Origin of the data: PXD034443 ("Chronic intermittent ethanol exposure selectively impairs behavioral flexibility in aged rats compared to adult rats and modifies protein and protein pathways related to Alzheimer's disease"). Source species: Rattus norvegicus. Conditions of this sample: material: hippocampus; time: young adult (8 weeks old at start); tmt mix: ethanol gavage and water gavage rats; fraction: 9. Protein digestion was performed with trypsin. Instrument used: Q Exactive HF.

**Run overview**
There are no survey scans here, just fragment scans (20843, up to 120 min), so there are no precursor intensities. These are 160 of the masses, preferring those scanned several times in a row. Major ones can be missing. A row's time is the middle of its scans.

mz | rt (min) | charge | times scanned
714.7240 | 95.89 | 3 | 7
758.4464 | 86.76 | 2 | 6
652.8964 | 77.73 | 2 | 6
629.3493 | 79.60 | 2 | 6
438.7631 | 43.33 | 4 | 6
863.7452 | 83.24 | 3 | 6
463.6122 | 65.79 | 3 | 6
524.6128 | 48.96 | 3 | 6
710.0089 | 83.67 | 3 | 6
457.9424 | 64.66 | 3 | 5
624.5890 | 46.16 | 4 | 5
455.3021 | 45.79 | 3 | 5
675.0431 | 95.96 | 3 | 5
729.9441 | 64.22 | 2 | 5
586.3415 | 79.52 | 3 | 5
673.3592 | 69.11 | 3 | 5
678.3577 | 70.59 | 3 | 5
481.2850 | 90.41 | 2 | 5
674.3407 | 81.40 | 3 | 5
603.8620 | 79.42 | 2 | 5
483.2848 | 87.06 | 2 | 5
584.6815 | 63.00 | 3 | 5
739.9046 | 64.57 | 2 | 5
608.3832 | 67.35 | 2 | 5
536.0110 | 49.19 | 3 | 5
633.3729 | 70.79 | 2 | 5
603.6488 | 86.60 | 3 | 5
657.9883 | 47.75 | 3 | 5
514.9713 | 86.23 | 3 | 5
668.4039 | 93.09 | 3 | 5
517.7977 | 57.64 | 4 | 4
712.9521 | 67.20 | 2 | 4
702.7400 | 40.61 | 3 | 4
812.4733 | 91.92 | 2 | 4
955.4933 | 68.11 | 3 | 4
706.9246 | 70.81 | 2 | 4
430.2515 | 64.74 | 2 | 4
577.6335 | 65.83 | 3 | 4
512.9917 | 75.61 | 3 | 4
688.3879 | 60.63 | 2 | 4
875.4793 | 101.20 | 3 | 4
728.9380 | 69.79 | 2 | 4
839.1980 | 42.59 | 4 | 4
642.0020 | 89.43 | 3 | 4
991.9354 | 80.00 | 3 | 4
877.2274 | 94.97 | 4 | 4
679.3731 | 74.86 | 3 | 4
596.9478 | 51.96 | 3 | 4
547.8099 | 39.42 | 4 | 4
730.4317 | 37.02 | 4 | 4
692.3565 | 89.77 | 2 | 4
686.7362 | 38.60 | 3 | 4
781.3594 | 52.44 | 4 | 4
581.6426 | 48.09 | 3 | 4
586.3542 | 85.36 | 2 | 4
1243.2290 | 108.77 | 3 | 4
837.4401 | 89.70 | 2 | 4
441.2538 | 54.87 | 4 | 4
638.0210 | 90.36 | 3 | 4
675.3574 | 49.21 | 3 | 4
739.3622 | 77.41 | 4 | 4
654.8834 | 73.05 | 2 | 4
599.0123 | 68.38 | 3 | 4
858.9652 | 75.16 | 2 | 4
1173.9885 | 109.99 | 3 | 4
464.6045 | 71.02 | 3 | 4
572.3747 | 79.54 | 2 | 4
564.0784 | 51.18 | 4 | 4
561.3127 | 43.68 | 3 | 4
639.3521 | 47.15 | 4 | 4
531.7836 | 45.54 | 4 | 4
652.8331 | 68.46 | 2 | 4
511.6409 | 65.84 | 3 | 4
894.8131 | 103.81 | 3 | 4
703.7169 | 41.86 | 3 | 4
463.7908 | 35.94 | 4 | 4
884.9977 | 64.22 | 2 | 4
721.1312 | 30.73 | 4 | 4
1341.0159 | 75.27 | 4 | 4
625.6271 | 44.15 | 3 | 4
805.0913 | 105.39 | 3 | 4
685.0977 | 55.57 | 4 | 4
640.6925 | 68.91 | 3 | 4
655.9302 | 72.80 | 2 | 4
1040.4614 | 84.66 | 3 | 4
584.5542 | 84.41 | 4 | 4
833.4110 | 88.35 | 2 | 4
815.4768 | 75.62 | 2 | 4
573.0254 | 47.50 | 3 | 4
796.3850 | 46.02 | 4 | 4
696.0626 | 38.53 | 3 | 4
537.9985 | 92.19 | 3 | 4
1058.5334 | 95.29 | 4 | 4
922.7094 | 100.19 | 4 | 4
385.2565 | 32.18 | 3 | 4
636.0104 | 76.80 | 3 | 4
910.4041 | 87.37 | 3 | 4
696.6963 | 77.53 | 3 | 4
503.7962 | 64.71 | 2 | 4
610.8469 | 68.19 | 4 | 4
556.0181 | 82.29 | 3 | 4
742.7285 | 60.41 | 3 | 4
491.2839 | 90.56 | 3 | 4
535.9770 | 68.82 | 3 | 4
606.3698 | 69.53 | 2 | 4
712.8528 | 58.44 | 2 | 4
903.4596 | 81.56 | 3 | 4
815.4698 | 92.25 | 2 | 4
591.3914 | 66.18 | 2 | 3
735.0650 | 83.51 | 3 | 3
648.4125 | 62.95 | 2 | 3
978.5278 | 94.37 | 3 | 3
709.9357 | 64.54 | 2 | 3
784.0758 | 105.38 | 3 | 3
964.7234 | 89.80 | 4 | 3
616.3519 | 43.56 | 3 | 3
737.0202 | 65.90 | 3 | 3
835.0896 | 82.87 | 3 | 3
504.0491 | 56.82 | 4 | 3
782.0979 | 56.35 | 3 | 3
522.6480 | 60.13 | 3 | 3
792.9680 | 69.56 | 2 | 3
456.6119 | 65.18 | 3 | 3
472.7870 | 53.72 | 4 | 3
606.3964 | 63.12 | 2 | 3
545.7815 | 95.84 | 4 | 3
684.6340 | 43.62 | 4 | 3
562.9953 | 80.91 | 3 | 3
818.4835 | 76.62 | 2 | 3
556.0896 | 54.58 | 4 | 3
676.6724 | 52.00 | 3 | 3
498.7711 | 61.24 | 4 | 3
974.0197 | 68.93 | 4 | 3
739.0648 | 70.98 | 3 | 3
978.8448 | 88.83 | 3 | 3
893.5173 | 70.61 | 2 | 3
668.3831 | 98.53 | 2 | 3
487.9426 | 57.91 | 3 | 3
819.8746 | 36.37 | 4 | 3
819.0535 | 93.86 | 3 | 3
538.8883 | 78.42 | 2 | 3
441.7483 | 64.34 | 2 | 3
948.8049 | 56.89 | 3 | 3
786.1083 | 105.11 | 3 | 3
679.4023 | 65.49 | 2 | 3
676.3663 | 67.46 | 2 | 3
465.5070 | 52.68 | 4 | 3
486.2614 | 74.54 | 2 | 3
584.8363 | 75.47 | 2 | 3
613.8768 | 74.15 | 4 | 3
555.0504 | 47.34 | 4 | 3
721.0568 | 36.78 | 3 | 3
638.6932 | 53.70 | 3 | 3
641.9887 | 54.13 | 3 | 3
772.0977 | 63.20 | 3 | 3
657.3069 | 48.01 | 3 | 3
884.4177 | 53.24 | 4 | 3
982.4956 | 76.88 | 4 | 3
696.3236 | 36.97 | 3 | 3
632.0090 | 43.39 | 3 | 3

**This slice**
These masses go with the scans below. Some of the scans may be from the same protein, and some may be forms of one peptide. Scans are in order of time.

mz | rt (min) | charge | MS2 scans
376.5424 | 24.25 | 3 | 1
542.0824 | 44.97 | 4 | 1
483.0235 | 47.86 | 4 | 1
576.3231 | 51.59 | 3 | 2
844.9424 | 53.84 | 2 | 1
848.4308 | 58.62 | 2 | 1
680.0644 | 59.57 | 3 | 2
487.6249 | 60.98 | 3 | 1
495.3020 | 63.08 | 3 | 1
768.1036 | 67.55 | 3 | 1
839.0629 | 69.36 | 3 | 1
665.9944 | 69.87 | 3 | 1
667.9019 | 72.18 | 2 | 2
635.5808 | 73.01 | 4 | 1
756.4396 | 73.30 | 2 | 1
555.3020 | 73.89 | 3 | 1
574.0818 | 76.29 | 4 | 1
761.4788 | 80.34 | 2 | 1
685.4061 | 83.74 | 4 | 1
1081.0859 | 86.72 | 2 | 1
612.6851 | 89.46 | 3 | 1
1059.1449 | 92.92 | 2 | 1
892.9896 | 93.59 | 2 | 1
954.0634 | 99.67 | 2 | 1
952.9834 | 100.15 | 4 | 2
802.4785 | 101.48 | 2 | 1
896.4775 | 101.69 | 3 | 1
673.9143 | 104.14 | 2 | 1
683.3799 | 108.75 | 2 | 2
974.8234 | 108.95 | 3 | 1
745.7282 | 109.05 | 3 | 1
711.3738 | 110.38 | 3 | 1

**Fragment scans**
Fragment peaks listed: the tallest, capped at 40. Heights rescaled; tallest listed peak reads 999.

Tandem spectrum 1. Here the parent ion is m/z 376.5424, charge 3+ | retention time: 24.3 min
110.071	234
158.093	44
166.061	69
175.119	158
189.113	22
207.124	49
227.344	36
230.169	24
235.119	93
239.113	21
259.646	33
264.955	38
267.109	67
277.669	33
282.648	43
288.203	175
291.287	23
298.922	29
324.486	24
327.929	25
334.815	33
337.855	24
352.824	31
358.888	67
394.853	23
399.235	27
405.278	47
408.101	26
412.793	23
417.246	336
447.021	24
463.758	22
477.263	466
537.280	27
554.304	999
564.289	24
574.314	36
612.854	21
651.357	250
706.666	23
Call: (+304.21)-GDPHELR
Reliability: 99%
Fragment matches:
110.071	234	H immonium
158.093	44	y1-NH3+
166.061	69	?
175.119	158	y1+
189.113	22	?
207.124	49	internal-PH-CO
227.344	36	?
230.169	24	?
235.119	93	internal-PH
239.113	21	internal-HE-CO
259.646	33	?
264.955	38	?
267.109	67	internal-HE
277.669	33	?
282.648	43	?
288.203	175	y2+
291.287	23	?
298.922	29	?
324.486	24	?
327.929	25	?
334.815	33	?
337.855	24	?
352.824	31	?
358.888	67	?
394.853	23	?
399.235	27	y3-H2O+
405.278	47	?
408.101	26	?
412.793	23	?
417.246	336	y3+
447.021	24	?
463.758	22	?
477.263	466	b2+
537.280	27	y4-NH3+
554.304	999	y4+
564.289	24	?
574.314	36	b3+
612.854	21	?
651.357	250	y5+
706.666	23	?

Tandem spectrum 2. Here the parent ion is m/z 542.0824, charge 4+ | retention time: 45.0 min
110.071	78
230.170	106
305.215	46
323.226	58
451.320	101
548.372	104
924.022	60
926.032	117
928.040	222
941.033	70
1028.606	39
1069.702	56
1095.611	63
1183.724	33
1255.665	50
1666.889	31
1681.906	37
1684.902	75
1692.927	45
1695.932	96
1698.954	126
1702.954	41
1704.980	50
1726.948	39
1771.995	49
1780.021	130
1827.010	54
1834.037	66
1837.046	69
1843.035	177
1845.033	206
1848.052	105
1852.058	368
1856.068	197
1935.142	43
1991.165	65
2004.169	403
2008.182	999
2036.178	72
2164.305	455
Call: (+304.21)-EK(+304.21)DDK(+304.21)WK(+304.21)
Reliability: 90%
Fragment matches:
110.071	78	?
230.170	106	?
305.215	46	tag ion
323.226	58	?
451.320	101	y1+
548.372	104	?
924.022	60	?
926.032	117	?
928.040	222	?
941.033	70	?
1028.606	39	?
1069.702	56	y3+
1095.611	63	?
1183.724	33	?
1255.665	50	?
1666.889	31	?
1681.906	37	?
1684.902	75	?
1692.927	45	?
1695.932	96	?
1698.954	126	?
1702.954	41	?
1704.980	50	?
1726.948	39	?
1771.995	49	?
1780.021	130	?
1827.010	54	?
1834.037	66	?
1837.046	69	?
1843.035	177	?
1845.033	206	?
1848.052	105	?
1852.058	368	?
1856.068	197	?
1935.142	43	?
1991.165	65	?
2004.169	403	?
2008.182	999	?
2036.178	72	?
2164.305	455	?

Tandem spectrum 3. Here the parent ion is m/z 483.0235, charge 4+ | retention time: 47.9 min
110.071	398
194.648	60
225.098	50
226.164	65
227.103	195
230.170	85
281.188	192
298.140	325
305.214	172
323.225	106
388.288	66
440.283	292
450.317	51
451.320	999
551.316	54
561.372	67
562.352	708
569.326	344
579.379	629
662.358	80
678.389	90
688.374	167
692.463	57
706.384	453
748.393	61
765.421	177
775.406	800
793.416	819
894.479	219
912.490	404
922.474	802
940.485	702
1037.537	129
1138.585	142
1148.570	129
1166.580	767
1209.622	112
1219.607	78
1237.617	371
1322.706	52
Call: (+304.21)-YTHSFPEALQK(+304.21)
Reliability: 99%
Fragment matches:
110.071	398	H immonium
194.648	60	?
225.098	50	internal-HS
226.164	65	y1++
227.103	195	internal-PE
230.170	85	?
281.188	192	?
298.140	325	internal-PEA
305.214	172	tag ion
323.225	106	?
388.288	66	?
440.283	292	a1+
450.317	51	?
451.320	999	y1+
551.316	54	b2-H2O+
561.372	67	?
562.352	708	y2-NH3+
569.326	344	b2+
579.379	629	y2+
662.358	80	?
678.389	90	a3+
688.374	167	b3-H2O+
692.463	57	y3+
706.384	453	b3+
748.393	61	?
765.421	177	a4+
775.406	800	b4-H2O+
793.416	819	b4+
894.479	219	?
912.490	404	a5+
922.474	802	b5-H2O+
940.485	702	b5+
1037.537	129	b6+
1138.585	142	a7+
1148.570	129	b7-H2O+
1166.580	767	b7+
1209.622	112	a8+
1219.607	78	b8-H2O+
1237.617	371	b8+
1322.706	52	?

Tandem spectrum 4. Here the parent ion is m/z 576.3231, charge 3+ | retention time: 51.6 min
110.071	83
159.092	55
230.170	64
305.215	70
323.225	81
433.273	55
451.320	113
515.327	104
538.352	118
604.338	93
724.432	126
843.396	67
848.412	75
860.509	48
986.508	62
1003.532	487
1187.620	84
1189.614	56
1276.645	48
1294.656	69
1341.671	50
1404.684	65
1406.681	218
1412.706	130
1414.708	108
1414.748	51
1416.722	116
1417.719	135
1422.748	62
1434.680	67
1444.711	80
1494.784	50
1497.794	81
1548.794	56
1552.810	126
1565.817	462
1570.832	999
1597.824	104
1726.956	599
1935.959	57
Call: (+304.21)-RAPQMDWSK(+304.21)
Reliability: 90%
Fragment matches:
110.071	83	?
159.092	55	W immonium
230.170	64	?
305.215	70	tag ion
323.225	81	?
433.273	55	?
451.320	113	y1+
515.327	104	b2-NH3+
538.352	118	y2+
604.338	93	?
724.432	126	y3+
843.396	67	?
848.412	75	?
860.509	48	?
986.508	62	b6-NH3+
1003.532	487	b6+
1187.620	84	?
1189.614	56	b7+
1276.645	48	b8+
1294.656	69	?
1341.671	50	?
1404.684	65	?
1406.681	218	?
1412.706	130	?
1414.708	108	?
1414.748	51	?
1416.722	116	?
1417.719	135	?
1422.748	62	?
1434.680	67	?
1444.711	80	?
1494.784	50	?
1497.794	81	?
1548.794	56	?
1552.810	126	?
1565.817	462	?
1570.832	999	?
1597.824	104	?
1726.956	599	precursor+
1935.959	57	?

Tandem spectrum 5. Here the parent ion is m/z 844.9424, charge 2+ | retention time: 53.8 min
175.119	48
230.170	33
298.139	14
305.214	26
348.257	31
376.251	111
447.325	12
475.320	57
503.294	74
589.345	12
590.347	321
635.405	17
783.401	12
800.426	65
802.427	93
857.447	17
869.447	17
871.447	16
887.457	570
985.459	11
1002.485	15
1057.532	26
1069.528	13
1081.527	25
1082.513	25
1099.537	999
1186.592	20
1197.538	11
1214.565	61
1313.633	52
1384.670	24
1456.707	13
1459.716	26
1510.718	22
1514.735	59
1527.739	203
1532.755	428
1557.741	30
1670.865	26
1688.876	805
Call: (+304.21)-AVDPDSPAEASGLR
Reliability: 99%
Fragment matches:
175.119	48	y1+
230.170	33	?
298.139	14	internal-PAE
305.214	26	tag ion
348.257	31	a1+
376.251	111	b1+
447.325	12	a2+
475.320	57	b2+
503.294	74	y5+
589.345	12	?
590.347	321	b3+
635.405	17	?
783.401	12	y8-NH3+
800.426	65	y8+
802.427	93	b5+
857.447	17	?
869.447	17	y9-H2O+
871.447	16	b6-H2O+
887.457	570	y9+
985.459	11	y10-NH3+
1002.485	15	y10+
1057.532	26	?
1069.528	13	?
1081.527	25	y11-H2O+
1082.513	25	y11-NH3+
1099.537	999	y11+
1186.592	20	b9+
1197.538	11	y12-NH3+
1214.565	61	y12+
1313.633	52	y13+
1384.670	24	?
1456.707	13	?
1459.716	26	?
1510.718	22	?
1514.735	59	?
1527.739	203	?
1532.755	428	?
1557.741	30	?
1670.865	26	?
1688.876	805	precursor+

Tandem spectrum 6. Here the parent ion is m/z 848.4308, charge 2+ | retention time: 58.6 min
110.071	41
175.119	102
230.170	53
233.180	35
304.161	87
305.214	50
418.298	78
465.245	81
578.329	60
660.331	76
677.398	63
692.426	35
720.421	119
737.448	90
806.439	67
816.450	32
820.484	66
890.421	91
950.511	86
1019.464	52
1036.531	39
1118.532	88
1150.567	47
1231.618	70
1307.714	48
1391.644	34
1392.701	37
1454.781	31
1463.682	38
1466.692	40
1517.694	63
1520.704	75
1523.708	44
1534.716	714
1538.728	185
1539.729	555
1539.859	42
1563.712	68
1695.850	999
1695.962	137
Call: (+304.21)-C(+57.02)IVETENLEER
Reliability: 99%
Fragment matches:
110.071	41	?
175.119	102	y1+
230.170	53	?
233.180	35	?
304.161	87	y2+
305.214	50	tag ion
418.298	78	?
465.245	81	b1+
578.329	60	b2+
660.331	76	y5+
677.398	63	b3+
692.426	35	?
720.421	119	?
737.448	90	?
806.439	67	b4+
816.450	32	?
820.484	66	?
890.421	91	y7+
950.511	86	?
1019.464	52	y8+
1036.531	39	b6+
1118.532	88	y9+
1150.567	47	b7+
1231.618	70	y10+
1307.714	48	?
1391.644	34	?
1392.701	37	b9+
1454.781	31	?
1463.682	38	?
1466.692	40	?
1517.694	63	?
1520.704	75	?
1523.708	44	?
1534.716	714	?
1538.728	185	?
1539.729	555	?
1539.859	42	?
1563.712	68	?
1695.850	999	precursor+
1695.962	137	?

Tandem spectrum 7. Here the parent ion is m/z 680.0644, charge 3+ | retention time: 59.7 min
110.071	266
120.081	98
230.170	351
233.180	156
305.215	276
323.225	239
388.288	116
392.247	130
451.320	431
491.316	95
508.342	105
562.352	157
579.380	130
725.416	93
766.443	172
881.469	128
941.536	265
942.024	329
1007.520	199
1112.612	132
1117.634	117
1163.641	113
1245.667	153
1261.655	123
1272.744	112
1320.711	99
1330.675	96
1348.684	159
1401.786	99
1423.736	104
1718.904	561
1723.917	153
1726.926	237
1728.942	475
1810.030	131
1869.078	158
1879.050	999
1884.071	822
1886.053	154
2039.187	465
Call: (+304.21)-SVAYK(+304.21)DEWK(+304.21)
Reliability: 99%
Fragment matches:
110.071	266	?
120.081	98	?
230.170	351	?
233.180	156	?
305.215	276	tag ion
323.225	239	?
388.288	116	?
392.247	130	b1+
451.320	431	y1+
491.316	95	b2+
508.342	105	?
562.352	157	b3+
579.380	130	?
725.416	93	b4+
766.443	172	y3+
881.469	128	y4+
941.536	265	?
942.024	329	?
1007.520	199	?
1112.612	132	?
1117.634	117	?
1163.641	113	?
1245.667	153	?
1261.655	123	?
1272.744	112	b6+
1320.711	99	?
1330.675	96	?
1348.684	159	?
1401.786	99	b7+
1423.736	104	?
1718.904	561	?
1723.917	153	?
1726.926	237	?
1728.942	475	?
1810.030	131	?
1869.078	158	?
1879.050	999	?
1884.071	822	?
1886.053	154	?
2039.187	465	?

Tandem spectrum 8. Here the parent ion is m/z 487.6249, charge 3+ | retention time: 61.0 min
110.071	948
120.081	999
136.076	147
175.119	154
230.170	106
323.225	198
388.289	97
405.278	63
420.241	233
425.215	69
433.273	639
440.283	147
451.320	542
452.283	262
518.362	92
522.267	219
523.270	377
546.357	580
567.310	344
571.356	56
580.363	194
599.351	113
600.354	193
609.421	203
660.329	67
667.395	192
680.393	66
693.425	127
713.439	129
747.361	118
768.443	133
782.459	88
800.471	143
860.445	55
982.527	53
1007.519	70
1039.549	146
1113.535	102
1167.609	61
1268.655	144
Call: (+304.21)-QIFTSEK(+304.21)
Reliability: 99%
Fragment matches:
110.071	948	?
120.081	999	F immonium
136.076	147	?
175.119	154	?
230.170	106	?
323.225	198	?
388.289	97	?
405.278	63	a1+
420.241	233	?
425.215	69	?
433.273	639	b1+
440.283	147	?
451.320	542	y1+
452.283	262	?
518.362	92	a2+
522.267	219	?
523.270	377	?
546.357	580	b2+
567.310	344	?
571.356	56	?
580.363	194	y2+
599.351	113	?
600.354	193	?
609.421	203	?
660.329	67	?
667.395	192	y3+
680.393	66	?
693.425	127	b3+
713.439	129	?
747.361	118	?
768.443	133	y4+
782.459	88	?
800.471	143	?
860.445	55	?
982.527	53	?
1007.519	70	?
1039.549	146	?
1113.535	102	?
1167.609	61	?
1268.655	144	?

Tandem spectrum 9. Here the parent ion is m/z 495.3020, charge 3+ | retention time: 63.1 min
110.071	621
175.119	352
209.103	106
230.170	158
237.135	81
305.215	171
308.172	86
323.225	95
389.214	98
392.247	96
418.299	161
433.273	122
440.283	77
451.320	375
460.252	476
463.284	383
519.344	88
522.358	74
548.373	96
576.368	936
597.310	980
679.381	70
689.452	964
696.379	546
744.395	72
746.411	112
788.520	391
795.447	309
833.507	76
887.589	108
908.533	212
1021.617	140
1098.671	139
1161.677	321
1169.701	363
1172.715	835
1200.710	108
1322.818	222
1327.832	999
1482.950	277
Call: (+304.21)-SALLVVHAVDR
Reliability: 99%
Fragment matches:
110.071	621	H immonium
175.119	352	y1+
209.103	106	internal-HA
230.170	158	?
237.135	81	internal-VH
305.215	171	tag ion
308.172	86	internal-VHA
323.225	95	?
389.214	98	y3+
392.247	96	b1+
418.299	161	?
433.273	122	?
440.283	77	?
451.320	375	?
460.252	476	y4+
463.284	383	b2+
519.344	88	?
522.358	74	?
548.373	96	a3+
576.368	936	b3+
597.310	980	y5+
679.381	70	?
689.452	964	b4+
696.379	546	y6+
744.395	72	?
746.411	112	?
788.520	391	b5+
795.447	309	y7+
833.507	76	?
887.589	108	b6+
908.533	212	y8+
1021.617	140	y9+
1098.671	139	?
1161.677	321	?
1169.701	363	?
1172.715	835	?
1200.710	108	?
1322.818	222	?
1327.832	999	?
1482.950	277	?

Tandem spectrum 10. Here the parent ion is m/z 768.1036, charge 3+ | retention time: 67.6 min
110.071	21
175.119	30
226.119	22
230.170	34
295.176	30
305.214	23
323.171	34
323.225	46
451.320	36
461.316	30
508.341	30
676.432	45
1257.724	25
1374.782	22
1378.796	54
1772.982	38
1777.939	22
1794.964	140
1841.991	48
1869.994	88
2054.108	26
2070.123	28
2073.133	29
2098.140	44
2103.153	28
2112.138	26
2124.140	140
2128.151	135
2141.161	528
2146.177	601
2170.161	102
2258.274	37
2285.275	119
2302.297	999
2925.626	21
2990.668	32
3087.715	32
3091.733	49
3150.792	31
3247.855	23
Call: (+304.21)-RPNSGSLIQVVTTDGK(+304.21), carrying a sodium ion in place of a proton (+21.982 Da) at an undetermined site
Reliability: 40%
Fragment matches:
110.071	21	?
175.119	30	?
226.119	22	?
230.170	34	?
295.176	30	?
305.214	23	tag ion
323.171	34	?
323.225	46	?
451.320	36	y1+
461.316	30	b1+
508.341	30	y2+
676.432	45	?
1257.724	25	b9+
1374.782	22	?
1378.796	54	?
1772.982	38	?
1777.939	22	b14-NH3+
1794.964	140	b14+
1841.991	48	y15+
1869.994	88	?
2054.108	26	?
2070.123	28	?
2073.133	29	?
2098.140	44	?
2103.153	28	?
2112.138	26	?
2124.140	140	?
2128.151	135	?
2141.161	528	?
2146.177	601	?
2170.161	102	?
2258.274	37	?
2285.275	119	?
2302.297	999	precursor+
2925.626	21	?
2990.668	32	?
3087.715	32	?
3091.733	49	?
3150.792	31	?
3247.855	23	?

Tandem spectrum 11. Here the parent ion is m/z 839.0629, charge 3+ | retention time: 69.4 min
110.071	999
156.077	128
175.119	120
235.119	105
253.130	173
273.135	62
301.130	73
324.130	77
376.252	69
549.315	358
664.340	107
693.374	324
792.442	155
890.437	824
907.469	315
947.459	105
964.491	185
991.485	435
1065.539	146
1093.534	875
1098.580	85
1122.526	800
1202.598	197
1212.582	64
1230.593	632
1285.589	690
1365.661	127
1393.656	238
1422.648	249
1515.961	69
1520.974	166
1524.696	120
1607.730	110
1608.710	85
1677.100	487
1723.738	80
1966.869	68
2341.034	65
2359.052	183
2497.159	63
Call: (+304.21)-ASTEVDGEHYMTPEDFVQR
Reliability: 99%
Fragment matches:
110.071	999	H immonium
156.077	128	?
175.119	120	y1+
235.119	105	?
253.130	173	?
273.135	62	internal-HY-CO
301.130	73	internal-HY
324.130	77	internal-GEH
376.252	69	b1+
549.315	358	y4+
664.340	107	y5+
693.374	324	b4+
792.442	155	b5+
890.437	824	y7+
907.469	315	b6+
947.459	105	?
964.491	185	b7+
991.485	435	y8+
1065.539	146	a8+
1093.534	875	b8+
1098.580	85	?
1122.526	800	y9+
1202.598	197	a9+
1212.582	64	b9-H2O+
1230.593	632	b9+
1285.589	690	y10+
1365.661	127	a10+
1393.656	238	b10+
1422.648	249	y11+
1515.961	69	?
1520.974	166	?
1524.696	120	b11+
1607.730	110	b12-H2O+
1608.710	85	y13+
1677.100	487	?
1723.738	80	y14+
1966.869	68	b15+
2341.034	65	?
2359.052	183	?
2497.159	63	?

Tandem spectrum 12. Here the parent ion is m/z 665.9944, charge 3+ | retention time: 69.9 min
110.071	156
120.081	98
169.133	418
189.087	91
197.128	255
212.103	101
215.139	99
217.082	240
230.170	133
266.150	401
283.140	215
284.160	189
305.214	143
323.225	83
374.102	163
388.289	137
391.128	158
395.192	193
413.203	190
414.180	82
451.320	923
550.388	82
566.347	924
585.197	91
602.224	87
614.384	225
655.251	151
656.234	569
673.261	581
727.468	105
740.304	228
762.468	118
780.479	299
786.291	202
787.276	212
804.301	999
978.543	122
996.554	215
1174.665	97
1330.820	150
Call: QDM(+15.99)PNAMPVSELTDK(+304.21)
Reliability: 99%
Fragment matches:
110.071	156	?
120.081	98	?
169.133	418	internal-PV-CO
189.087	91	internal-SE-CO
197.128	255	internal-PV
212.103	101	internal-PN
215.139	99	internal-LT
217.082	240	internal-SE
230.170	133	?
266.150	401	internal-PVS-H2O
283.140	215	internal-PNA
284.160	189	internal-PVS
305.214	143	tag ion
323.225	83	?
374.102	163	b3-NH3+
388.289	137	?
391.128	158	b3+
395.192	193	?
413.203	190	internal-PVSE
414.180	82	internal-PNAM
451.320	923	y1+
550.388	82	?
566.347	924	y2+
585.197	91	b5-NH3+
602.224	87	b5+
614.384	225	?
655.251	151	b6-H2O+
656.234	569	b6-NH3+
673.261	581	b6+
727.468	105	?
740.304	228	b7-CH4SO+
762.468	118	y4-H2O+
780.479	299	y4+
786.291	202	b7-H2O+
787.276	212	b7-NH3+
804.301	999	b7+
978.543	122	y6-H2O+
996.554	215	y6+
1174.665	97	y8-H2O+
1330.820	150	?

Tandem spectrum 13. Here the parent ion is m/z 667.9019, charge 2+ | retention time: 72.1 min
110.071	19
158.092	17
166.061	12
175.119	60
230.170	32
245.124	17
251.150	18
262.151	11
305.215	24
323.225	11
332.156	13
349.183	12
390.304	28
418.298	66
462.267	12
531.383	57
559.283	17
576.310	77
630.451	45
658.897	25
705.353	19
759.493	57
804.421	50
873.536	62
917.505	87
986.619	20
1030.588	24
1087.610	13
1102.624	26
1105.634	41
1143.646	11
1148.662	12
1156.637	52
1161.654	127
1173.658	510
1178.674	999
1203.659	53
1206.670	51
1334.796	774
Call: (+304.21)-LIVENLSSR
Reliability: 99%
Fragment matches:
110.071	19	?
158.092	17	y1-NH3+
166.061	12	?
175.119	60	y1+
230.170	32	?
245.124	17	y2-NH3+
251.150	18	?
262.151	11	y2+
305.215	24	tag ion
323.225	11	?
332.156	13	y3-NH3+
349.183	12	y3+
390.304	28	a1+
418.298	66	b1+
462.267	12	y4+
531.383	57	b2+
559.283	17	y5-NH3+
576.310	77	y5+
630.451	45	b3+
658.897	25	precursor-H2O++
705.353	19	y6+
759.493	57	b4+
804.421	50	y7+
873.536	62	b5+
917.505	87	y8+
986.619	20	b6+
1030.588	24	?
1087.610	13	?
1102.624	26	?
1105.634	41	?
1143.646	11	?
1148.662	12	?
1156.637	52	?
1161.654	127	?
1173.658	510	?
1178.674	999	?
1203.659	53	?
1206.670	51	?
1334.796	774	precursor+

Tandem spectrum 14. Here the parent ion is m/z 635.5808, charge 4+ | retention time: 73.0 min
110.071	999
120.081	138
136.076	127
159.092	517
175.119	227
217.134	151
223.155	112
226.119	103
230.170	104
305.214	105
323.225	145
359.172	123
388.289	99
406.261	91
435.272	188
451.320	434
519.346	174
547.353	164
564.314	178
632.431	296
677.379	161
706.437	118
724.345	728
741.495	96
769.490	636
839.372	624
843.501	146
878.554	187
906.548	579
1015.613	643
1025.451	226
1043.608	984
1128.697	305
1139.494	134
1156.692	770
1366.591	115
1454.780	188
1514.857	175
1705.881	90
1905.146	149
Call: (+304.21)-TIIHHHIPFNWDC(+57.02)EFIR
Reliability: 99%
Fragment matches:
110.071	999	H immonium
120.081	138	F immonium
136.076	127	?
159.092	517	W immonium
175.119	227	y1+
217.134	151	?
223.155	112	?
226.119	103	?
230.170	104	?
305.214	105	tag ion
323.225	145	?
359.172	123	internal-PFN
388.289	99	?
406.261	91	b1+
435.272	188	y3+
451.320	434	?
519.346	174	b2+
547.353	164	?
564.314	178	y4+
632.431	296	b3+
677.379	161	?
706.437	118	?
724.345	728	y5+
741.495	96	a4+
769.490	636	b4+
839.372	624	y6+
843.501	146	?
878.554	187	a5+
906.548	579	b5+
1015.613	643	a6+
1025.451	226	y7+
1043.608	984	b6+
1128.697	305	a7+
1139.494	134	y8+
1156.692	770	b7+
1366.591	115	y10-NH3+
1454.780	188	?
1514.857	175	b10+
1705.881	90	?
1905.146	149	?

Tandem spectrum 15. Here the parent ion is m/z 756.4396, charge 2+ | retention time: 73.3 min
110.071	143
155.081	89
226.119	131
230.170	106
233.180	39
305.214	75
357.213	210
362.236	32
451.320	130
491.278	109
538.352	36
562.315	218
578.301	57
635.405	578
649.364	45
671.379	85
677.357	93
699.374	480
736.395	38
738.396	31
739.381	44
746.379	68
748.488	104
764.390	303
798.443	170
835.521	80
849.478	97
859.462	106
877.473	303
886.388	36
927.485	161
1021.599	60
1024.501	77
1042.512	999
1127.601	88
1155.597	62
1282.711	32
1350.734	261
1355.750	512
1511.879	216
Call: (+304.21)-GEWSLPSK(+304.21)
Reliability: 99%
Fragment matches:
110.071	143	?
155.081	89	?
226.119	131	?
230.170	106	?
233.180	39	?
305.214	75	tag ion
357.213	210	?
362.236	32	b1+
451.320	130	y1+
491.278	109	b2+
538.352	36	y2+
562.315	218	?
578.301	57	?
635.405	578	y3+
649.364	45	a3+
671.379	85	?
677.357	93	b3+
699.374	480	?
736.395	38	a4+
738.396	31	?
739.381	44	?
746.379	68	b4-H2O+
748.488	104	y4+
764.390	303	b4+
798.443	170	?
835.521	80	y5+
849.478	97	a5+
859.462	106	b5-H2O+
877.473	303	b5+
886.388	36	?
927.485	161	?
1021.599	60	y6+
1024.501	77	?
1042.512	999	?
1127.601	88	?
1155.597	62	?
1282.711	32	?
1350.734	261	?
1355.750	512	?
1511.879	216	precursor+

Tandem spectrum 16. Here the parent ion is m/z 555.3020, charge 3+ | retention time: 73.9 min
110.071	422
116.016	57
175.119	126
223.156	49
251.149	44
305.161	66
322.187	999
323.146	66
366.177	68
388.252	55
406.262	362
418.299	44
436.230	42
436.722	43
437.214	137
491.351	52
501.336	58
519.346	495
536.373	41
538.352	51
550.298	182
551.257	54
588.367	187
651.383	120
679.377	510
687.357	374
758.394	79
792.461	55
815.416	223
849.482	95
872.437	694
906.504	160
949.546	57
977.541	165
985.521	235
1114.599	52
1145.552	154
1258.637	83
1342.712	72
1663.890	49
Call: (+304.21)-TLC(+57.02)LGGAHIDFR
Reliability: 99%
Fragment matches:
110.071	422	H immonium
116.016	57	?
175.119	126	y1+
223.156	49	internal-HI-CO
251.149	44	internal-HI
305.161	66	y2-NH3+
322.187	999	y2+
323.146	66	internal-GGAH
366.177	68	internal-HID
388.252	55	?
406.262	362	b1+
418.299	44	?
436.230	42	?
436.722	43	y8++
437.214	137	y3+
491.351	52	a2+
501.336	58	b2-H2O+
519.346	495	b2+
536.373	41	?
538.352	51	?
550.298	182	y4+
551.257	54	?
588.367	187	?
651.383	120	a3+
679.377	510	b3+
687.357	374	y5+
758.394	79	y6+
792.461	55	b4+
815.416	223	y7+
849.482	95	b5+
872.437	694	y8+
906.504	160	b6+
949.546	57	a7+
977.541	165	b7+
985.521	235	y9+
1114.599	52	b8+
1145.552	154	y10+
1258.637	83	y11+
1342.712	72	b10+
1663.890	49	precursor+

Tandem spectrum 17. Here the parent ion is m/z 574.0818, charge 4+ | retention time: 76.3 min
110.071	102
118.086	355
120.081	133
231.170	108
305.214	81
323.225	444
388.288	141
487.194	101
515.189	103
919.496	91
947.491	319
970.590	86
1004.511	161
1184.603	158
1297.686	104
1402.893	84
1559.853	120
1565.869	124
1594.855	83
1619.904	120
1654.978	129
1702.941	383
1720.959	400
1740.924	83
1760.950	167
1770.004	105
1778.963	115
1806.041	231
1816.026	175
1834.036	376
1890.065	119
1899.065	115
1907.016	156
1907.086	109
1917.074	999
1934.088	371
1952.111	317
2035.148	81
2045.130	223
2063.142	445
Call: (+304.21)-FDDHK(+304.21)GPTITLTQIV
Reliability: 90%
Fragment matches:
110.071	102	H immonium
118.086	355	y1+
120.081	133	F immonium
231.170	108	y2+
305.214	81	tag ion
323.225	444	?
388.288	141	?
487.194	101	?
515.189	103	?
919.496	91	?
947.491	319	?
970.590	86	?
1004.511	161	?
1184.603	158	?
1297.686	104	?
1402.893	84	?
1559.853	120	?
1565.869	124	?
1594.855	83	?
1619.904	120	b9+
1654.978	129	?
1702.941	383	b10-H2O+
1720.959	400	b10+
1740.924	83	?
1760.950	167	?
1770.004	105	?
1778.963	115	?
1806.041	231	a11+
1816.026	175	b11-H2O+
1834.036	376	b11+
1890.065	119	?
1899.065	115	?
1907.016	156	?
1907.086	109	?
1917.074	999	b12-H2O+
1934.088	371	?
1952.111	317	?
2035.148	81	a13+
2045.130	223	b13-H2O+
2063.142	445	b13+

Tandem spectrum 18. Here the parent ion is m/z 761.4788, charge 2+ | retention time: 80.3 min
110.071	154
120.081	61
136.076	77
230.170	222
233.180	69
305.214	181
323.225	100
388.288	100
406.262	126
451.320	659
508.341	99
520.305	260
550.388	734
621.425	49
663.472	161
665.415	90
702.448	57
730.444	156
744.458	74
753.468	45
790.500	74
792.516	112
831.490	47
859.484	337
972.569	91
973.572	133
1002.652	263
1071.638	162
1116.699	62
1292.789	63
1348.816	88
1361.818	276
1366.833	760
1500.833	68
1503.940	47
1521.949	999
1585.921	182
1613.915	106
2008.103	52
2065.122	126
Call: (+304.21)-TNPLEIVK(+304.21)
Reliability: 99%
Fragment matches:
110.071	154	?
120.081	61	?
136.076	77	?
230.170	222	?
233.180	69	?
305.214	181	tag ion
323.225	100	?
388.288	100	?
406.262	126	b1+
451.320	659	y1+
508.341	99	?
520.305	260	b2+
550.388	734	y2+
621.425	49	?
663.472	161	y3+
665.415	90	?
702.448	57	a4+
730.444	156	b4+
744.458	74	?
753.468	45	?
790.500	74	?
792.516	112	y4+
831.490	47	a5+
859.484	337	b5+
972.569	91	b6+
973.572	133	?
1002.652	263	y6+
1071.638	162	b7+
1116.699	62	y7+
1292.789	63	?
1348.816	88	?
1361.818	276	?
1366.833	760	?
1500.833	68	?
1503.940	47	?
1521.949	999	precursor+
1585.921	182	?
1613.915	106	?
2008.103	52	?
2065.122	126	?

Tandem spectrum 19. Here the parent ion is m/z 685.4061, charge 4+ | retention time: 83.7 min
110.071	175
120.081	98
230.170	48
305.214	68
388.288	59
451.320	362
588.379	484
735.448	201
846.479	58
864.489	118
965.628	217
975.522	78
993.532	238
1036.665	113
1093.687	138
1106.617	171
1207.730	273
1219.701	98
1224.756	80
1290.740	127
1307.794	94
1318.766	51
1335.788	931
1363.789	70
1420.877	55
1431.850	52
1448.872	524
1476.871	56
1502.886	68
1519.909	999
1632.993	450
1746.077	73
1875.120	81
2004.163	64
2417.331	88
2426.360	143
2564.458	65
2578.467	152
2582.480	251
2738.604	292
Call: (+304.21)-K(+304.21)LDAGNQLALIEEFHK(+304.21)
Reliability: 99%
Fragment matches:
110.071	175	H immonium
120.081	98	F immonium
230.170	48	?
305.214	68	tag ion
388.288	59	?
451.320	362	y1+
588.379	484	y2+
735.448	201	y3+
846.479	58	y4-H2O+
864.489	118	y4+
965.628	217	b3+
975.522	78	y5-H2O+
993.532	238	y5+
1036.665	113	b4+
1093.687	138	b5+
1106.617	171	y6+
1207.730	273	b6+
1219.701	98	y7+
1224.756	80	?
1290.740	127	y8+
1307.794	94	a7+
1318.766	51	b7-NH3+
1335.788	931	b7+
1363.789	70	?
1420.877	55	a8+
1431.850	52	b8-NH3+
1448.872	524	b8+
1476.871	56	?
1502.886	68	b9-NH3+
1519.909	999	b9+
1632.993	450	b10+
1746.077	73	b11+
1875.120	81	b12+
2004.163	64	b13+
2417.331	88	?
2426.360	143	?
2564.458	65	?
2578.467	152	?
2582.480	251	?
2738.604	292	precursor+

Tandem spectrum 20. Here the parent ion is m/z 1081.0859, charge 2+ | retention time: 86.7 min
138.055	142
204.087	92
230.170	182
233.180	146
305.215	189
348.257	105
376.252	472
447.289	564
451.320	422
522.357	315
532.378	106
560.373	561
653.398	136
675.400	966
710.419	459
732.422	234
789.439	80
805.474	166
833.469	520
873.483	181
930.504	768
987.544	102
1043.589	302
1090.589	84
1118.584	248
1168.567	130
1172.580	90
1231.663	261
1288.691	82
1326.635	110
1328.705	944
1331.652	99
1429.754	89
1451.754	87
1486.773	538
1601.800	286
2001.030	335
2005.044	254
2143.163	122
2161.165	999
Call: (+304.21)-AALDGTPGMIGYGMAK(+304.21)
Reliability: 99%
Fragment matches:
138.055	142	?
204.087	92	?
230.170	182	?
233.180	146	?
305.215	189	tag ion
348.257	105	a1+
376.252	472	b1+
447.289	564	b2+
451.320	422	y1+
522.357	315	y2+
532.378	106	a3+
560.373	561	b3+
653.398	136	y3+
675.400	966	b4+
710.419	459	y4+
732.422	234	b5+
789.439	80	?
805.474	166	a6+
833.469	520	b6+
873.483	181	y5+
930.504	768	?
987.544	102	b8+
1043.589	302	y7+
1090.589	84	a9+
1118.584	248	b9+
1168.567	130	?
1172.580	90	?
1231.663	261	b10+
1288.691	82	b11+
1326.635	110	?
1328.705	944	y10+
1331.652	99	?
1429.754	89	y11+
1451.754	87	b12+
1486.773	538	y12+
1601.800	286	y13+
2001.030	335	?
2005.044	254	?
2143.163	122	?
2161.165	999	precursor+

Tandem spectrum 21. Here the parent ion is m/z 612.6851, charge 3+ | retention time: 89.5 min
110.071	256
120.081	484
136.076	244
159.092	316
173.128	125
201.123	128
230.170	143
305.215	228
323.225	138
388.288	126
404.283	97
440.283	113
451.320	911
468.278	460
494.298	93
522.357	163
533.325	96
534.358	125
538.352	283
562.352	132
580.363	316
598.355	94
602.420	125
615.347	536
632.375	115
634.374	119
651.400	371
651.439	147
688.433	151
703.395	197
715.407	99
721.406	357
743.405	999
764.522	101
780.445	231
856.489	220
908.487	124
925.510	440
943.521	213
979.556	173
Call: (+304.21)-YFQISLEAEK(+304.21)
Reliability: 99%
Fragment matches:
110.071	256	?
120.081	484	F immonium
136.076	244	Y immonium
159.092	316	?
173.128	125	internal-IS-CO
201.123	128	internal-IS
230.170	143	?
305.215	228	tag ion
323.225	138	?
388.288	126	?
404.283	97	?
440.283	113	a1+
451.320	911	y1+
468.278	460	b1+
494.298	93	?
522.357	163	?
533.325	96	?
534.358	125	?
538.352	283	?
562.352	132	y2-H2O+
580.363	316	y2+
598.355	94	?
602.420	125	?
615.347	536	b2+
632.375	115	?
634.374	119	y3-NH3+
651.400	371	y3+
651.439	147	?
688.433	151	?
703.395	197	?
715.407	99	a3+
721.406	357	?
743.405	999	b3+
764.522	101	?
780.445	231	y4+
856.489	220	b4+
908.487	124	?
925.510	440	b5-H2O+
943.521	213	b5+
979.556	173	?

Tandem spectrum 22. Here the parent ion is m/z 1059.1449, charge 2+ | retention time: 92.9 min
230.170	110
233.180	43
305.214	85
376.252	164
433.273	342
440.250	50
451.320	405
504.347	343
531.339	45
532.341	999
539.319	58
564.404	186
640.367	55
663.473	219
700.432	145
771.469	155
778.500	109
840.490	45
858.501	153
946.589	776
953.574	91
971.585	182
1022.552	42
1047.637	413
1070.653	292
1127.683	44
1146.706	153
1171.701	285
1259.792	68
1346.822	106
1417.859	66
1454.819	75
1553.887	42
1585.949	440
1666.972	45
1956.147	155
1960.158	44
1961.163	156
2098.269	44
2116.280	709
Call: (+304.21)-AGVPAASLVTPADVIK(+304.21)
Reliability: 99%
Fragment matches:
230.170	110	?
233.180	43	?
305.214	85	tag ion
376.252	164	b1+
433.273	342	b2+
440.250	50	internal-PAASL
451.320	405	y1+
504.347	343	a3+
531.339	45	?
532.341	999	b3+
539.319	58	internal-PAASLV
564.404	186	y2+
640.367	55	?
663.473	219	y3+
700.432	145	b5+
771.469	155	b6+
778.500	109	y4+
840.490	45	b7-H2O+
858.501	153	b7+
946.589	776	y6+
953.574	91	b8-H2O+
971.585	182	b8+
1022.552	42	?
1047.637	413	y7+
1070.653	292	b9+
1127.683	44	?
1146.706	153	y8+
1171.701	285	b10+
1259.792	68	y9+
1346.822	106	y10+
1417.859	66	y11+
1454.819	75	b13+
1553.887	42	b14+
1585.949	440	y13+
1666.972	45	b15+
1956.147	155	?
1960.158	44	?
1961.163	156	?
2098.269	44	?
2116.280	709	?

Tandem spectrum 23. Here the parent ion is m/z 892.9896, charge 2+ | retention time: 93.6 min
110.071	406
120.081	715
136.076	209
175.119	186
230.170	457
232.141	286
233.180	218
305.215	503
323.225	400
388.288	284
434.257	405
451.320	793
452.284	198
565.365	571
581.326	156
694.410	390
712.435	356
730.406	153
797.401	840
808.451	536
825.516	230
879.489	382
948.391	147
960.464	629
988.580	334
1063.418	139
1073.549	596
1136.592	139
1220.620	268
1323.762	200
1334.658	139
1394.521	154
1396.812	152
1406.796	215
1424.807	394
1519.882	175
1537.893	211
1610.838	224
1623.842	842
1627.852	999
Call: (+304.21)-EFTDYLFNK(+304.21)
Reliability: 99%
Fragment matches:
110.071	406	?
120.081	715	F immonium
136.076	209	Y immonium
175.119	186	?
230.170	457	?
232.141	286	?
233.180	218	?
305.215	503	tag ion
323.225	400	?
388.288	284	?
434.257	405	b1+
451.320	793	y1+
452.284	198	?
565.365	571	y2+
581.326	156	b2+
694.410	390	?
712.435	356	y3+
730.406	153	?
797.401	840	b4+
808.451	536	?
825.516	230	y4+
879.489	382	?
948.391	147	?
960.464	629	b5+
988.580	334	y5+
1063.418	139	?
1073.549	596	b6+
1136.592	139	?
1220.620	268	b7+
1323.762	200	?
1334.658	139	b8+
1394.521	154	?
1396.812	152	?
1406.796	215	?
1424.807	394	?
1519.882	175	?
1537.893	211	?
1610.838	224	?
1623.842	842	?
1627.852	999	?
Probably co-isolated: (+304.21)-FLENAAADFSDEDEDEDIDGR/3 at m/z 893.06, with 175.119 (y1+) | 232.141 (y2+) | 694.410 (b3+) | 808.451 (b4+) | 879.489 (b5+) | 948.391 (y8+) | 1063.418 (y9+) | 1136.592 (b8+) | 1394.521 (y12+)

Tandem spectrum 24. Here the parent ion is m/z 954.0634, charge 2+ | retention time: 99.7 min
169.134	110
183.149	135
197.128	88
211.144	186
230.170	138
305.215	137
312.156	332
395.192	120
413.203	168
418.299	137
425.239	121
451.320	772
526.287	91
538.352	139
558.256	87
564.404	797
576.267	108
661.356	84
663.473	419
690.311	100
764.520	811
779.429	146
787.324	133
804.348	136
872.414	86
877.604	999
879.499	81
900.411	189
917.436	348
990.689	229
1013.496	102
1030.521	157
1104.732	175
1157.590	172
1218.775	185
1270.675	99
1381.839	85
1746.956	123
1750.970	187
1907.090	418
Call: IPVDTYNNILTVLK(+304.21)
Reliability: 99%
Fragment matches:
169.134	110	internal-PV-CO
183.149	135	a2+
197.128	88	internal-PV
211.144	186	b2+
230.170	138	?
305.215	137	tag ion
312.156	332	internal-PVD
395.192	120	?
413.203	168	internal-PVDT
418.299	137	?
425.239	121	b4+
451.320	772	y1+
526.287	91	b5+
538.352	139	?
558.256	87	?
564.404	797	y2+
576.267	108	internal-PVDTY
661.356	84	?
663.473	419	y3+
690.311	100	internal-PVDTYN
764.520	811	y4+
779.429	146	?
787.324	133	?
804.348	136	?
872.414	86	?
877.604	999	y5+
879.499	81	?
900.411	189	b8-NH3+
917.436	348	b8+
990.689	229	y6+
1013.496	102	b9-NH3+
1030.521	157	b9+
1104.732	175	y7+
1157.590	172	?
1218.775	185	y8+
1270.675	99	?
1381.839	85	y9+
1746.956	123	?
1750.970	187	?
1907.090	418	?

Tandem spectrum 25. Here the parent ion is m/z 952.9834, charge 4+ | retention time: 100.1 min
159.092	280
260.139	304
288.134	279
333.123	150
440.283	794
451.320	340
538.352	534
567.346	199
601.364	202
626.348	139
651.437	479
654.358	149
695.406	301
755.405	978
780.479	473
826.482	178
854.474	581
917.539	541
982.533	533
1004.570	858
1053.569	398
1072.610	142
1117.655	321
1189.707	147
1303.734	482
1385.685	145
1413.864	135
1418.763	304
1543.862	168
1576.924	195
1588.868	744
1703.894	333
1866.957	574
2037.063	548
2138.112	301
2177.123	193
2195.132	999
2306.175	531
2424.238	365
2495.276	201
Call: (+304.21)-TWYVQATC(+57.02)ATQGTGLYDGLDWLSHELSK(+304.21)
Reliability: 99%
Fragment matches:
159.092	280	W immonium
260.139	304	?
288.134	279	?
333.123	150	internal-ATC(+57.02)
440.283	794	?
451.320	340	y1+
538.352	534	y2+
567.346	199	?
601.364	202	?
626.348	139	?
651.437	479	y3+
654.358	149	?
695.406	301	?
755.405	978	b3+
780.479	473	y4+
826.482	178	a4+
854.474	581	b4+
917.539	541	y5+
982.533	533	b5+
1004.570	858	y6+
1053.569	398	b6+
1072.610	142	?
1117.655	321	y7+
1189.707	147	?
1303.734	482	y8+
1385.685	145	b9+
1413.864	135	?
1418.763	304	y9+
1543.862	168	?
1576.924	195	?
1588.868	744	y11+
1703.894	333	y12+
1866.957	574	y13+
2037.063	548	y15+
2138.112	301	y16+
2177.123	193	y17-H2O+
2195.132	999	y17+
2306.175	531	y18-NH3+
2424.238	365	y19+
2495.276	201	y20+

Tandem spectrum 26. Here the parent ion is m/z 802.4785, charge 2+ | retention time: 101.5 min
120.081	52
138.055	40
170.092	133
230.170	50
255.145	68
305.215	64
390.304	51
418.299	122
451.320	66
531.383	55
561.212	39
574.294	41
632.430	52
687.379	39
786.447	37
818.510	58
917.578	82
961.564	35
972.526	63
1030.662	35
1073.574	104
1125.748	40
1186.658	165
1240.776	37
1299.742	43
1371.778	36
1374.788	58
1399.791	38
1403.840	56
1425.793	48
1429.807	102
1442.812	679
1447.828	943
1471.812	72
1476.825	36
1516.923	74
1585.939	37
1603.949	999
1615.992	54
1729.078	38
Call: (+304.21)-LLTWVIGTGSPR
Reliability: 99%
Fragment matches:
120.081	52	?
138.055	40	?
170.092	133	?
230.170	50	?
255.145	68	y2-NH3+
305.215	64	tag ion
390.304	51	a1+
418.299	122	b1+
451.320	66	?
531.383	55	b2+
561.212	39	?
574.294	41	y6+
632.430	52	b3+
687.379	39	y7+
786.447	37	y8+
818.510	58	b4+
917.578	82	b5+
961.564	35	?
972.526	63	y9+
1030.662	35	b6+
1073.574	104	y10+
1125.748	40	?
1186.658	165	y11+
1240.776	37	?
1299.742	43	?
1371.778	36	?
1374.788	58	?
1399.791	38	?
1403.840	56	?
1425.793	48	?
1429.807	102	?
1442.812	679	?
1447.828	943	?
1471.812	72	?
1476.825	36	?
1516.923	74	?
1585.939	37	?
1603.949	999	precursor+
1615.992	54	?
1729.078	38	?

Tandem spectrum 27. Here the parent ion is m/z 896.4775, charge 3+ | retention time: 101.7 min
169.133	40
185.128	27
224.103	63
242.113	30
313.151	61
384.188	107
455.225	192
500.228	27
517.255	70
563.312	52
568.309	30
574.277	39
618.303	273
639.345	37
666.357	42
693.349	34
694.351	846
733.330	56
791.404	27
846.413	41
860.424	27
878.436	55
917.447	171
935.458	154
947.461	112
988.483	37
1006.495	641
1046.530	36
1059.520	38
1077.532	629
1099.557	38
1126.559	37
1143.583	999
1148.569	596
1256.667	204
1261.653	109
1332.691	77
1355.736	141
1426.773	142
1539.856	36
Call: (+304.21)-NSGMPSGAAAIAVLPVTLDTPMNR
Reliability: 99%
Fragment matches:
169.133	40	?
185.128	27	internal-AI
224.103	63	internal-PSG-H2O
242.113	30	internal-PSG
313.151	61	internal-PSGA
384.188	107	internal-PSGAA
455.225	192	internal-PSGAAA
500.228	27	y4-NH3+
517.255	70	y4+
563.312	52	b3+
568.309	30	?
574.277	39	?
618.303	273	y5+
639.345	37	?
666.357	42	a4+
693.349	34	?
694.351	846	b4+
733.330	56	y6+
791.404	27	b5+
846.413	41	y7+
860.424	27	b6-H2O+
878.436	55	b6+
917.447	171	b7-H2O+
935.458	154	b7+
947.461	112	y8+
988.483	37	b8-H2O+
1006.495	641	b8+
1046.530	36	y9+
1059.520	38	b9-H2O+
1077.532	629	b9+
1099.557	38	?
1126.559	37	y10-NH3+
1143.583	999	y10+
1148.569	596	b10+
1256.667	204	y11+
1261.653	109	b11+
1332.691	77	b12+
1355.736	141	y12+
1426.773	142	y13+
1539.856	36	y14+

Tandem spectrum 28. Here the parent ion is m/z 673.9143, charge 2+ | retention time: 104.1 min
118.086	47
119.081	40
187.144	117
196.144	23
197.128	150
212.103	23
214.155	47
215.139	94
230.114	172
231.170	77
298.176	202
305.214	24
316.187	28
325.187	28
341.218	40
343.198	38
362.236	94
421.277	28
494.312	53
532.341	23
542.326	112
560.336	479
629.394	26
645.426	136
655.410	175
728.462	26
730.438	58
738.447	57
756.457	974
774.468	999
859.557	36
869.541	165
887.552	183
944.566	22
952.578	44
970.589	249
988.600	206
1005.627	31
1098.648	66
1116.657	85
Relative to scan 17, this peptide measures about 946.48 Da lighter. Recurring here: that scan's y1+ and y2+. Shifted by that mass: scan 17's b10+ to 774.468 (b5+ here), b11+ to 887.552 (b6+ here), b13+ to 1116.657 (b8+ here).
Call: (+304.21)-GPTITLTQIV
Reliability: 99%
Fragment matches:
118.086	47	y1+
119.081	40	?
187.144	117	internal-TI-CO
196.144	23	?
197.128	150	internal-TI-H2O
212.103	23	internal-TQ-H2O
214.155	47	?
215.139	94	internal-TI
230.114	172	internal-TQ
231.170	77	y2+
298.176	202	internal-TIT-H2O
305.214	24	tag ion
316.187	28	internal-TIT
325.187	28	internal-LTQ-H2O
341.218	40	y3-H2O+
343.198	38	internal-LTQ
362.236	94	b1+
421.277	28	?
494.312	53	?
532.341	23	a3+
542.326	112	b3-H2O+
560.336	479	b3+
629.394	26	?
645.426	136	?
655.410	175	b4-H2O+
728.462	26	?
730.438	58	?
738.447	57	?
756.457	974	b5-H2O+
774.468	999	b5+
859.557	36	a6+
869.541	165	b6-H2O+
887.552	183	b6+
944.566	22	?
952.578	44	?
970.589	249	b7-H2O+
988.600	206	b7+
1005.627	31	?
1098.648	66	b8-H2O+
1116.657	85	b8+

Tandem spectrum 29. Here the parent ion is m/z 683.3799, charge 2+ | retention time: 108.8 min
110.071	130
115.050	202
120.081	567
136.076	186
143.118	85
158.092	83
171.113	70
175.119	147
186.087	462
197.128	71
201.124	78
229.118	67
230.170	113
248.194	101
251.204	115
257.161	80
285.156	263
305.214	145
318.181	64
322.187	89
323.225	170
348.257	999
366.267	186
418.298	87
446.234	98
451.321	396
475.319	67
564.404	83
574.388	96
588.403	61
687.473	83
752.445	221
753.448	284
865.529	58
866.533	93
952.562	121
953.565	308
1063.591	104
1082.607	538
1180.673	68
Call: no reliable match

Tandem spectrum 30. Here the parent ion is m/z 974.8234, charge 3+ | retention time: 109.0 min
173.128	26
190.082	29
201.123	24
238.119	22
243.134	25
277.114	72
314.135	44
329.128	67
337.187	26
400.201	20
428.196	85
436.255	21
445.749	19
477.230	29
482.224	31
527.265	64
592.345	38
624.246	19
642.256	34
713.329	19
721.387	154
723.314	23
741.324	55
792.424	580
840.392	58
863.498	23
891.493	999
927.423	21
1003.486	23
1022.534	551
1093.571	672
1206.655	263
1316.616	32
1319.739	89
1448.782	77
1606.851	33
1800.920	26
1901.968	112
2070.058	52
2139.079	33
Call: (+304.21)-MGVEAVMALLEGTPDTPAC(+57.02)VVSLSGN
Reliability: 99%
Fragment matches:
173.128	26	internal-SL-CO
190.082	29	y2+
201.123	24	internal-SL
238.119	22	?
243.134	25	internal-LE
277.114	72	y3+
314.135	44	internal-TPD
329.128	67	internal-PAC(+57.02)
337.187	26	?
400.201	20	?
428.196	85	internal-PAC(+57.02)V
436.255	21	b1+
445.749	19	?
477.230	29	y5+
482.224	31	internal-PDTPA
527.265	64	internal-PAC(+57.02)VV
592.345	38	b3+
624.246	19	?
642.256	34	internal-PDTPAC(+57.02)
713.329	19	?
721.387	154	b4+
723.314	23	?
741.324	55	?
792.424	580	b5+
840.392	58	?
863.498	23	a6+
891.493	999	b6+
927.423	21	?
1003.486	23	y10+
1022.534	551	b7+
1093.571	672	b8+
1206.655	263	b9+
1316.616	32	y13+
1319.739	89	b10+
1448.782	77	b11+
1606.851	33	b13+
1800.920	26	b15-H2O+
1901.968	112	b16-H2O+
2070.058	52	b18-H2O+
2139.079	33	?

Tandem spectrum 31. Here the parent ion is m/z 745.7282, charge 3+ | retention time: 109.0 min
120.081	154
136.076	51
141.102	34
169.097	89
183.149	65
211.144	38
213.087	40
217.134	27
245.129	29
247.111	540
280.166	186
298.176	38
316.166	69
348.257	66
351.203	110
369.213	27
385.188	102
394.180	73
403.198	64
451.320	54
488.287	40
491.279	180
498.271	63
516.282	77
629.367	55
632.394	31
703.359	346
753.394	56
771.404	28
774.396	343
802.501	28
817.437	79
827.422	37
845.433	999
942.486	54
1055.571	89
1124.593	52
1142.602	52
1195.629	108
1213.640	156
Call: (+304.21)-GEPDAAPLSAPAFSLIFPM
Reliability: 99%
Fragment matches:
120.081	154	F immonium
136.076	51	?
141.102	34	internal-AP-CO
169.097	89	internal-AP
183.149	65	internal-PL-CO
211.144	38	internal-PL
213.087	40	internal-PD
217.134	27	internal-FP-CO
245.129	29	internal-FP
247.111	540	y2+
280.166	186	internal-PLS-H2O
298.176	38	internal-PLS
316.166	69	internal-PAF
348.257	66	?
351.203	110	?
369.213	27	internal-APLS
385.188	102	?
394.180	73	y3+
403.198	64	internal-PAFS
451.320	54	?
488.287	40	?
491.279	180	b2+
498.271	63	?
516.282	77	internal-PAFSL
629.367	55	internal-PAFSLI
632.394	31	?
703.359	346	b4+
753.394	56	?
771.404	28	?
774.396	343	b5+
802.501	28	?
817.437	79	a6+
827.422	37	b6-H2O+
845.433	999	b6+
942.486	54	b7+
1055.571	89	b8+
1124.593	52	b9-H2O+
1142.602	52	b9+
1195.629	108	b10-H2O+
1213.640	156	b10+

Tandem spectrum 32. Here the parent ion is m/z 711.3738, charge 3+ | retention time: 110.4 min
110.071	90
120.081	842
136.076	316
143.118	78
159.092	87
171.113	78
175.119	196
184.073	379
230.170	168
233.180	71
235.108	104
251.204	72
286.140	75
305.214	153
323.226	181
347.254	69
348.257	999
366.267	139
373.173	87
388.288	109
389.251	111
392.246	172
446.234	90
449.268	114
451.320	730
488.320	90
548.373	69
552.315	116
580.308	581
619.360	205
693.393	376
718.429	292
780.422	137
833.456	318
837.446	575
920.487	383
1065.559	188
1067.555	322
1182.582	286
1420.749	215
Call: (+304.21)-SGMISGLDFSDVMVTIR
Reliability: 99%
Fragment matches:
110.071	90	?
120.081	842	F immonium
136.076	316	?
143.118	78	internal-GL-CO
159.092	87	?
171.113	78	internal-GL
175.119	196	y1+
184.073	379	?
230.170	168	?
233.180	71	?
235.108	104	internal-FS
251.204	72	?
286.140	75	internal-GLD
305.214	153	tag ion
323.226	181	?
347.254	69	?
348.257	999	?
366.267	139	?
373.173	87	internal-SGLD
388.288	109	?
389.251	111	y3+
392.246	172	b1+
446.234	90	?
449.268	114	b2+
451.320	730	?
488.320	90	y4+
548.373	69	?
552.315	116	a3+
580.308	581	b3+
619.360	205	y5+
693.393	376	b4+
718.429	292	y6+
780.422	137	b5+
833.456	318	y7+
837.446	575	b6+
920.487	383	y8+
1065.559	188	b8+
1067.555	322	y9+
1182.582	286	y10+
1420.749	215	?

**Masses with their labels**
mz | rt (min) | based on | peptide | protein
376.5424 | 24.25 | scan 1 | (+304.21)-GDPHELR | Slc25a12 (or a close relative)
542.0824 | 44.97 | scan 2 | (+304.21)-EK(+304.21)DDK(+304.21)WK(+304.21) | Smap2
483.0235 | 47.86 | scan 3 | (+304.21)-YTHSFPEALQK(+304.21) | Nadk2
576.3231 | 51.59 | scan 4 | (+304.21)-RAPQMDWSK(+304.21) | Nherf1
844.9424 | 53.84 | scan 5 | (+304.21)-AVDPDSPAEASGLR | Nherf1
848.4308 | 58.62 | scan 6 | (+304.21)-C(+57.02)IVETENLEER | Sos1
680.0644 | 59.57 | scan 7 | (+304.21)-SVAYK(+304.21)DEWK(+304.21) | Atp6ap1
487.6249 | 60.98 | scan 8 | (+304.21)-QIFTSEK(+304.21) | Gcn1
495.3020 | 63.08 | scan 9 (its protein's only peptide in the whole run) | (+304.21)-SALLVVHAVDR | Mtmr3 (rests on one peptide)
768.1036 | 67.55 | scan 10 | (+304.21)-RPNSGSLIQVVTTDGK(+304.21) + a sodium ion in place of a proton (+21.982 Da) (site open) (only a guess) | Qdpr, if the peptide is right
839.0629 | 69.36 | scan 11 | (+304.21)-ASTEVDGEHYMTPEDFVQR | Slc25a12
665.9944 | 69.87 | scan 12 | QDM(+15.99)PNAMPVSELTDK(+304.21) | Arf5
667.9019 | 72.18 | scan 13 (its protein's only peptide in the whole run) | (+304.21)-LIVENLSSR | Srsf5 (or a close relative) (rests on one peptide)
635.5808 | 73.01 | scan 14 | (+304.21)-TIIHHHIPFNWDC(+57.02)EFIR | Slc25a12
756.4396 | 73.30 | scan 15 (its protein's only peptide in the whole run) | (+304.21)-GEWSLPSK(+304.21) | Abhd10 (rests on one peptide)
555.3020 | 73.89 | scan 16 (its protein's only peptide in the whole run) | (+304.21)-TLC(+57.02)LGGAHIDFR | Shank1 (rests on one peptide)
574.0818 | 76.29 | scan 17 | (+304.21)-FDDHK(+304.21)GPTITLTQIV | a variant or close relative of Atp6ap1
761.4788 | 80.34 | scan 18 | (+304.21)-TNPLEIVK(+304.21) | Slc25a12 (or a close relative)
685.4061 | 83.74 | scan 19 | (+304.21)-K(+304.21)LDAGNQLALIEEFHK(+304.21) | Gcn1
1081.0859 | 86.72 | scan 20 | (+304.21)-AALDGTPGMIGYGMAK(+304.21) | Qdpr
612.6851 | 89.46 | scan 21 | (+304.21)-YFQISLEAEK(+304.21) | Lamb1
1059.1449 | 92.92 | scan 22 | (+304.21)-AGVPAASLVTPADVIK(+304.21) | Slc25a12
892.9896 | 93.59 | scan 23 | (+304.21)-EFTDYLFNK(+304.21) | Sos1
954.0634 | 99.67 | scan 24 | IPVDTYNNILTVLK(+304.21) | Vps35
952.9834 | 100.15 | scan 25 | (+304.21)-TWYVQATC(+57.02)ATQGTGLYDGLDWLSHELSK(+304.21) | Arf5
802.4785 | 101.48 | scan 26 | (+304.21)-LLTWVIGTGSPR | Gcn1
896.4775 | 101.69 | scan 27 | (+304.21)-NSGMPSGAAAIAVLPVTLDTPMNR | Qdpr
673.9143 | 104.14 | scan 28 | (+304.21)-GPTITLTQIV | Atp6ap1
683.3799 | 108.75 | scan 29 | unknown | -
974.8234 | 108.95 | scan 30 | (+304.21)-MGVEAVMALLEGTPDTPAC(+57.02)VVSLSGN | Pfkm
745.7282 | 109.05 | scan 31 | (+304.21)-GEPDAAPLSAPAFSLIFPM | Gcn1
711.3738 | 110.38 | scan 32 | (+304.21)-SGMISGLDFSDVMVTIR | Slc25a12

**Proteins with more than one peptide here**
- Scans 1, 11, 14, 18, 22 and 32: 6 peptides of Electrogenic aspartate/glutamate antiporter SLC25A12, mitochondrial (Slc25a12, F1LX07). These scans cover residues 11-17, 24-42, 118-134, 174-190, 443-450 and 527-542 of its 676 residues. 2 of the peptides could also come from a close relative.
- Scans 4 and 5: 2 peptides of Na(+)/H(+) exchange regulatory cofactor NHE-RF1 (Nherf1, Q9JJ19). These scans cover residues 178-191 and 340-348 of its 356 residues.
- Scans 6 and 23: 2 peptides of Son of sevenless homolog 1 (Drosophila) (Sos1, A6H9Q3). These scans cover residues 838-848 and 1004-1012 of its 1319 residues.
- Scans 7, 17 and 28: 3 peptides of V-type proton ATPase subunit S1 (Atp6ap1, O54715) or of its close relatives.
- Scans 8, 19, 26 and 31: 4 peptides of Stalled ribosome sensor GCN1 (Gcn1, F1LRI5). These scans cover residues 523-529, 966-984, 1043-1054 and 2222-2237 of its 2671 residues.
- Scans 12 and 25: 2 peptides of ADP-ribosylation factor 5 (Arf5, P84083). These scans cover residues 128-142 and 152-179 of its 180 residues.
- Scans 20 and 27: 2 peptides of Dihydropteridine reductase (Qdpr, P11348). These scans cover residues 136-151 and 165-188 of its 241 residues. Scan 10 may belong here too.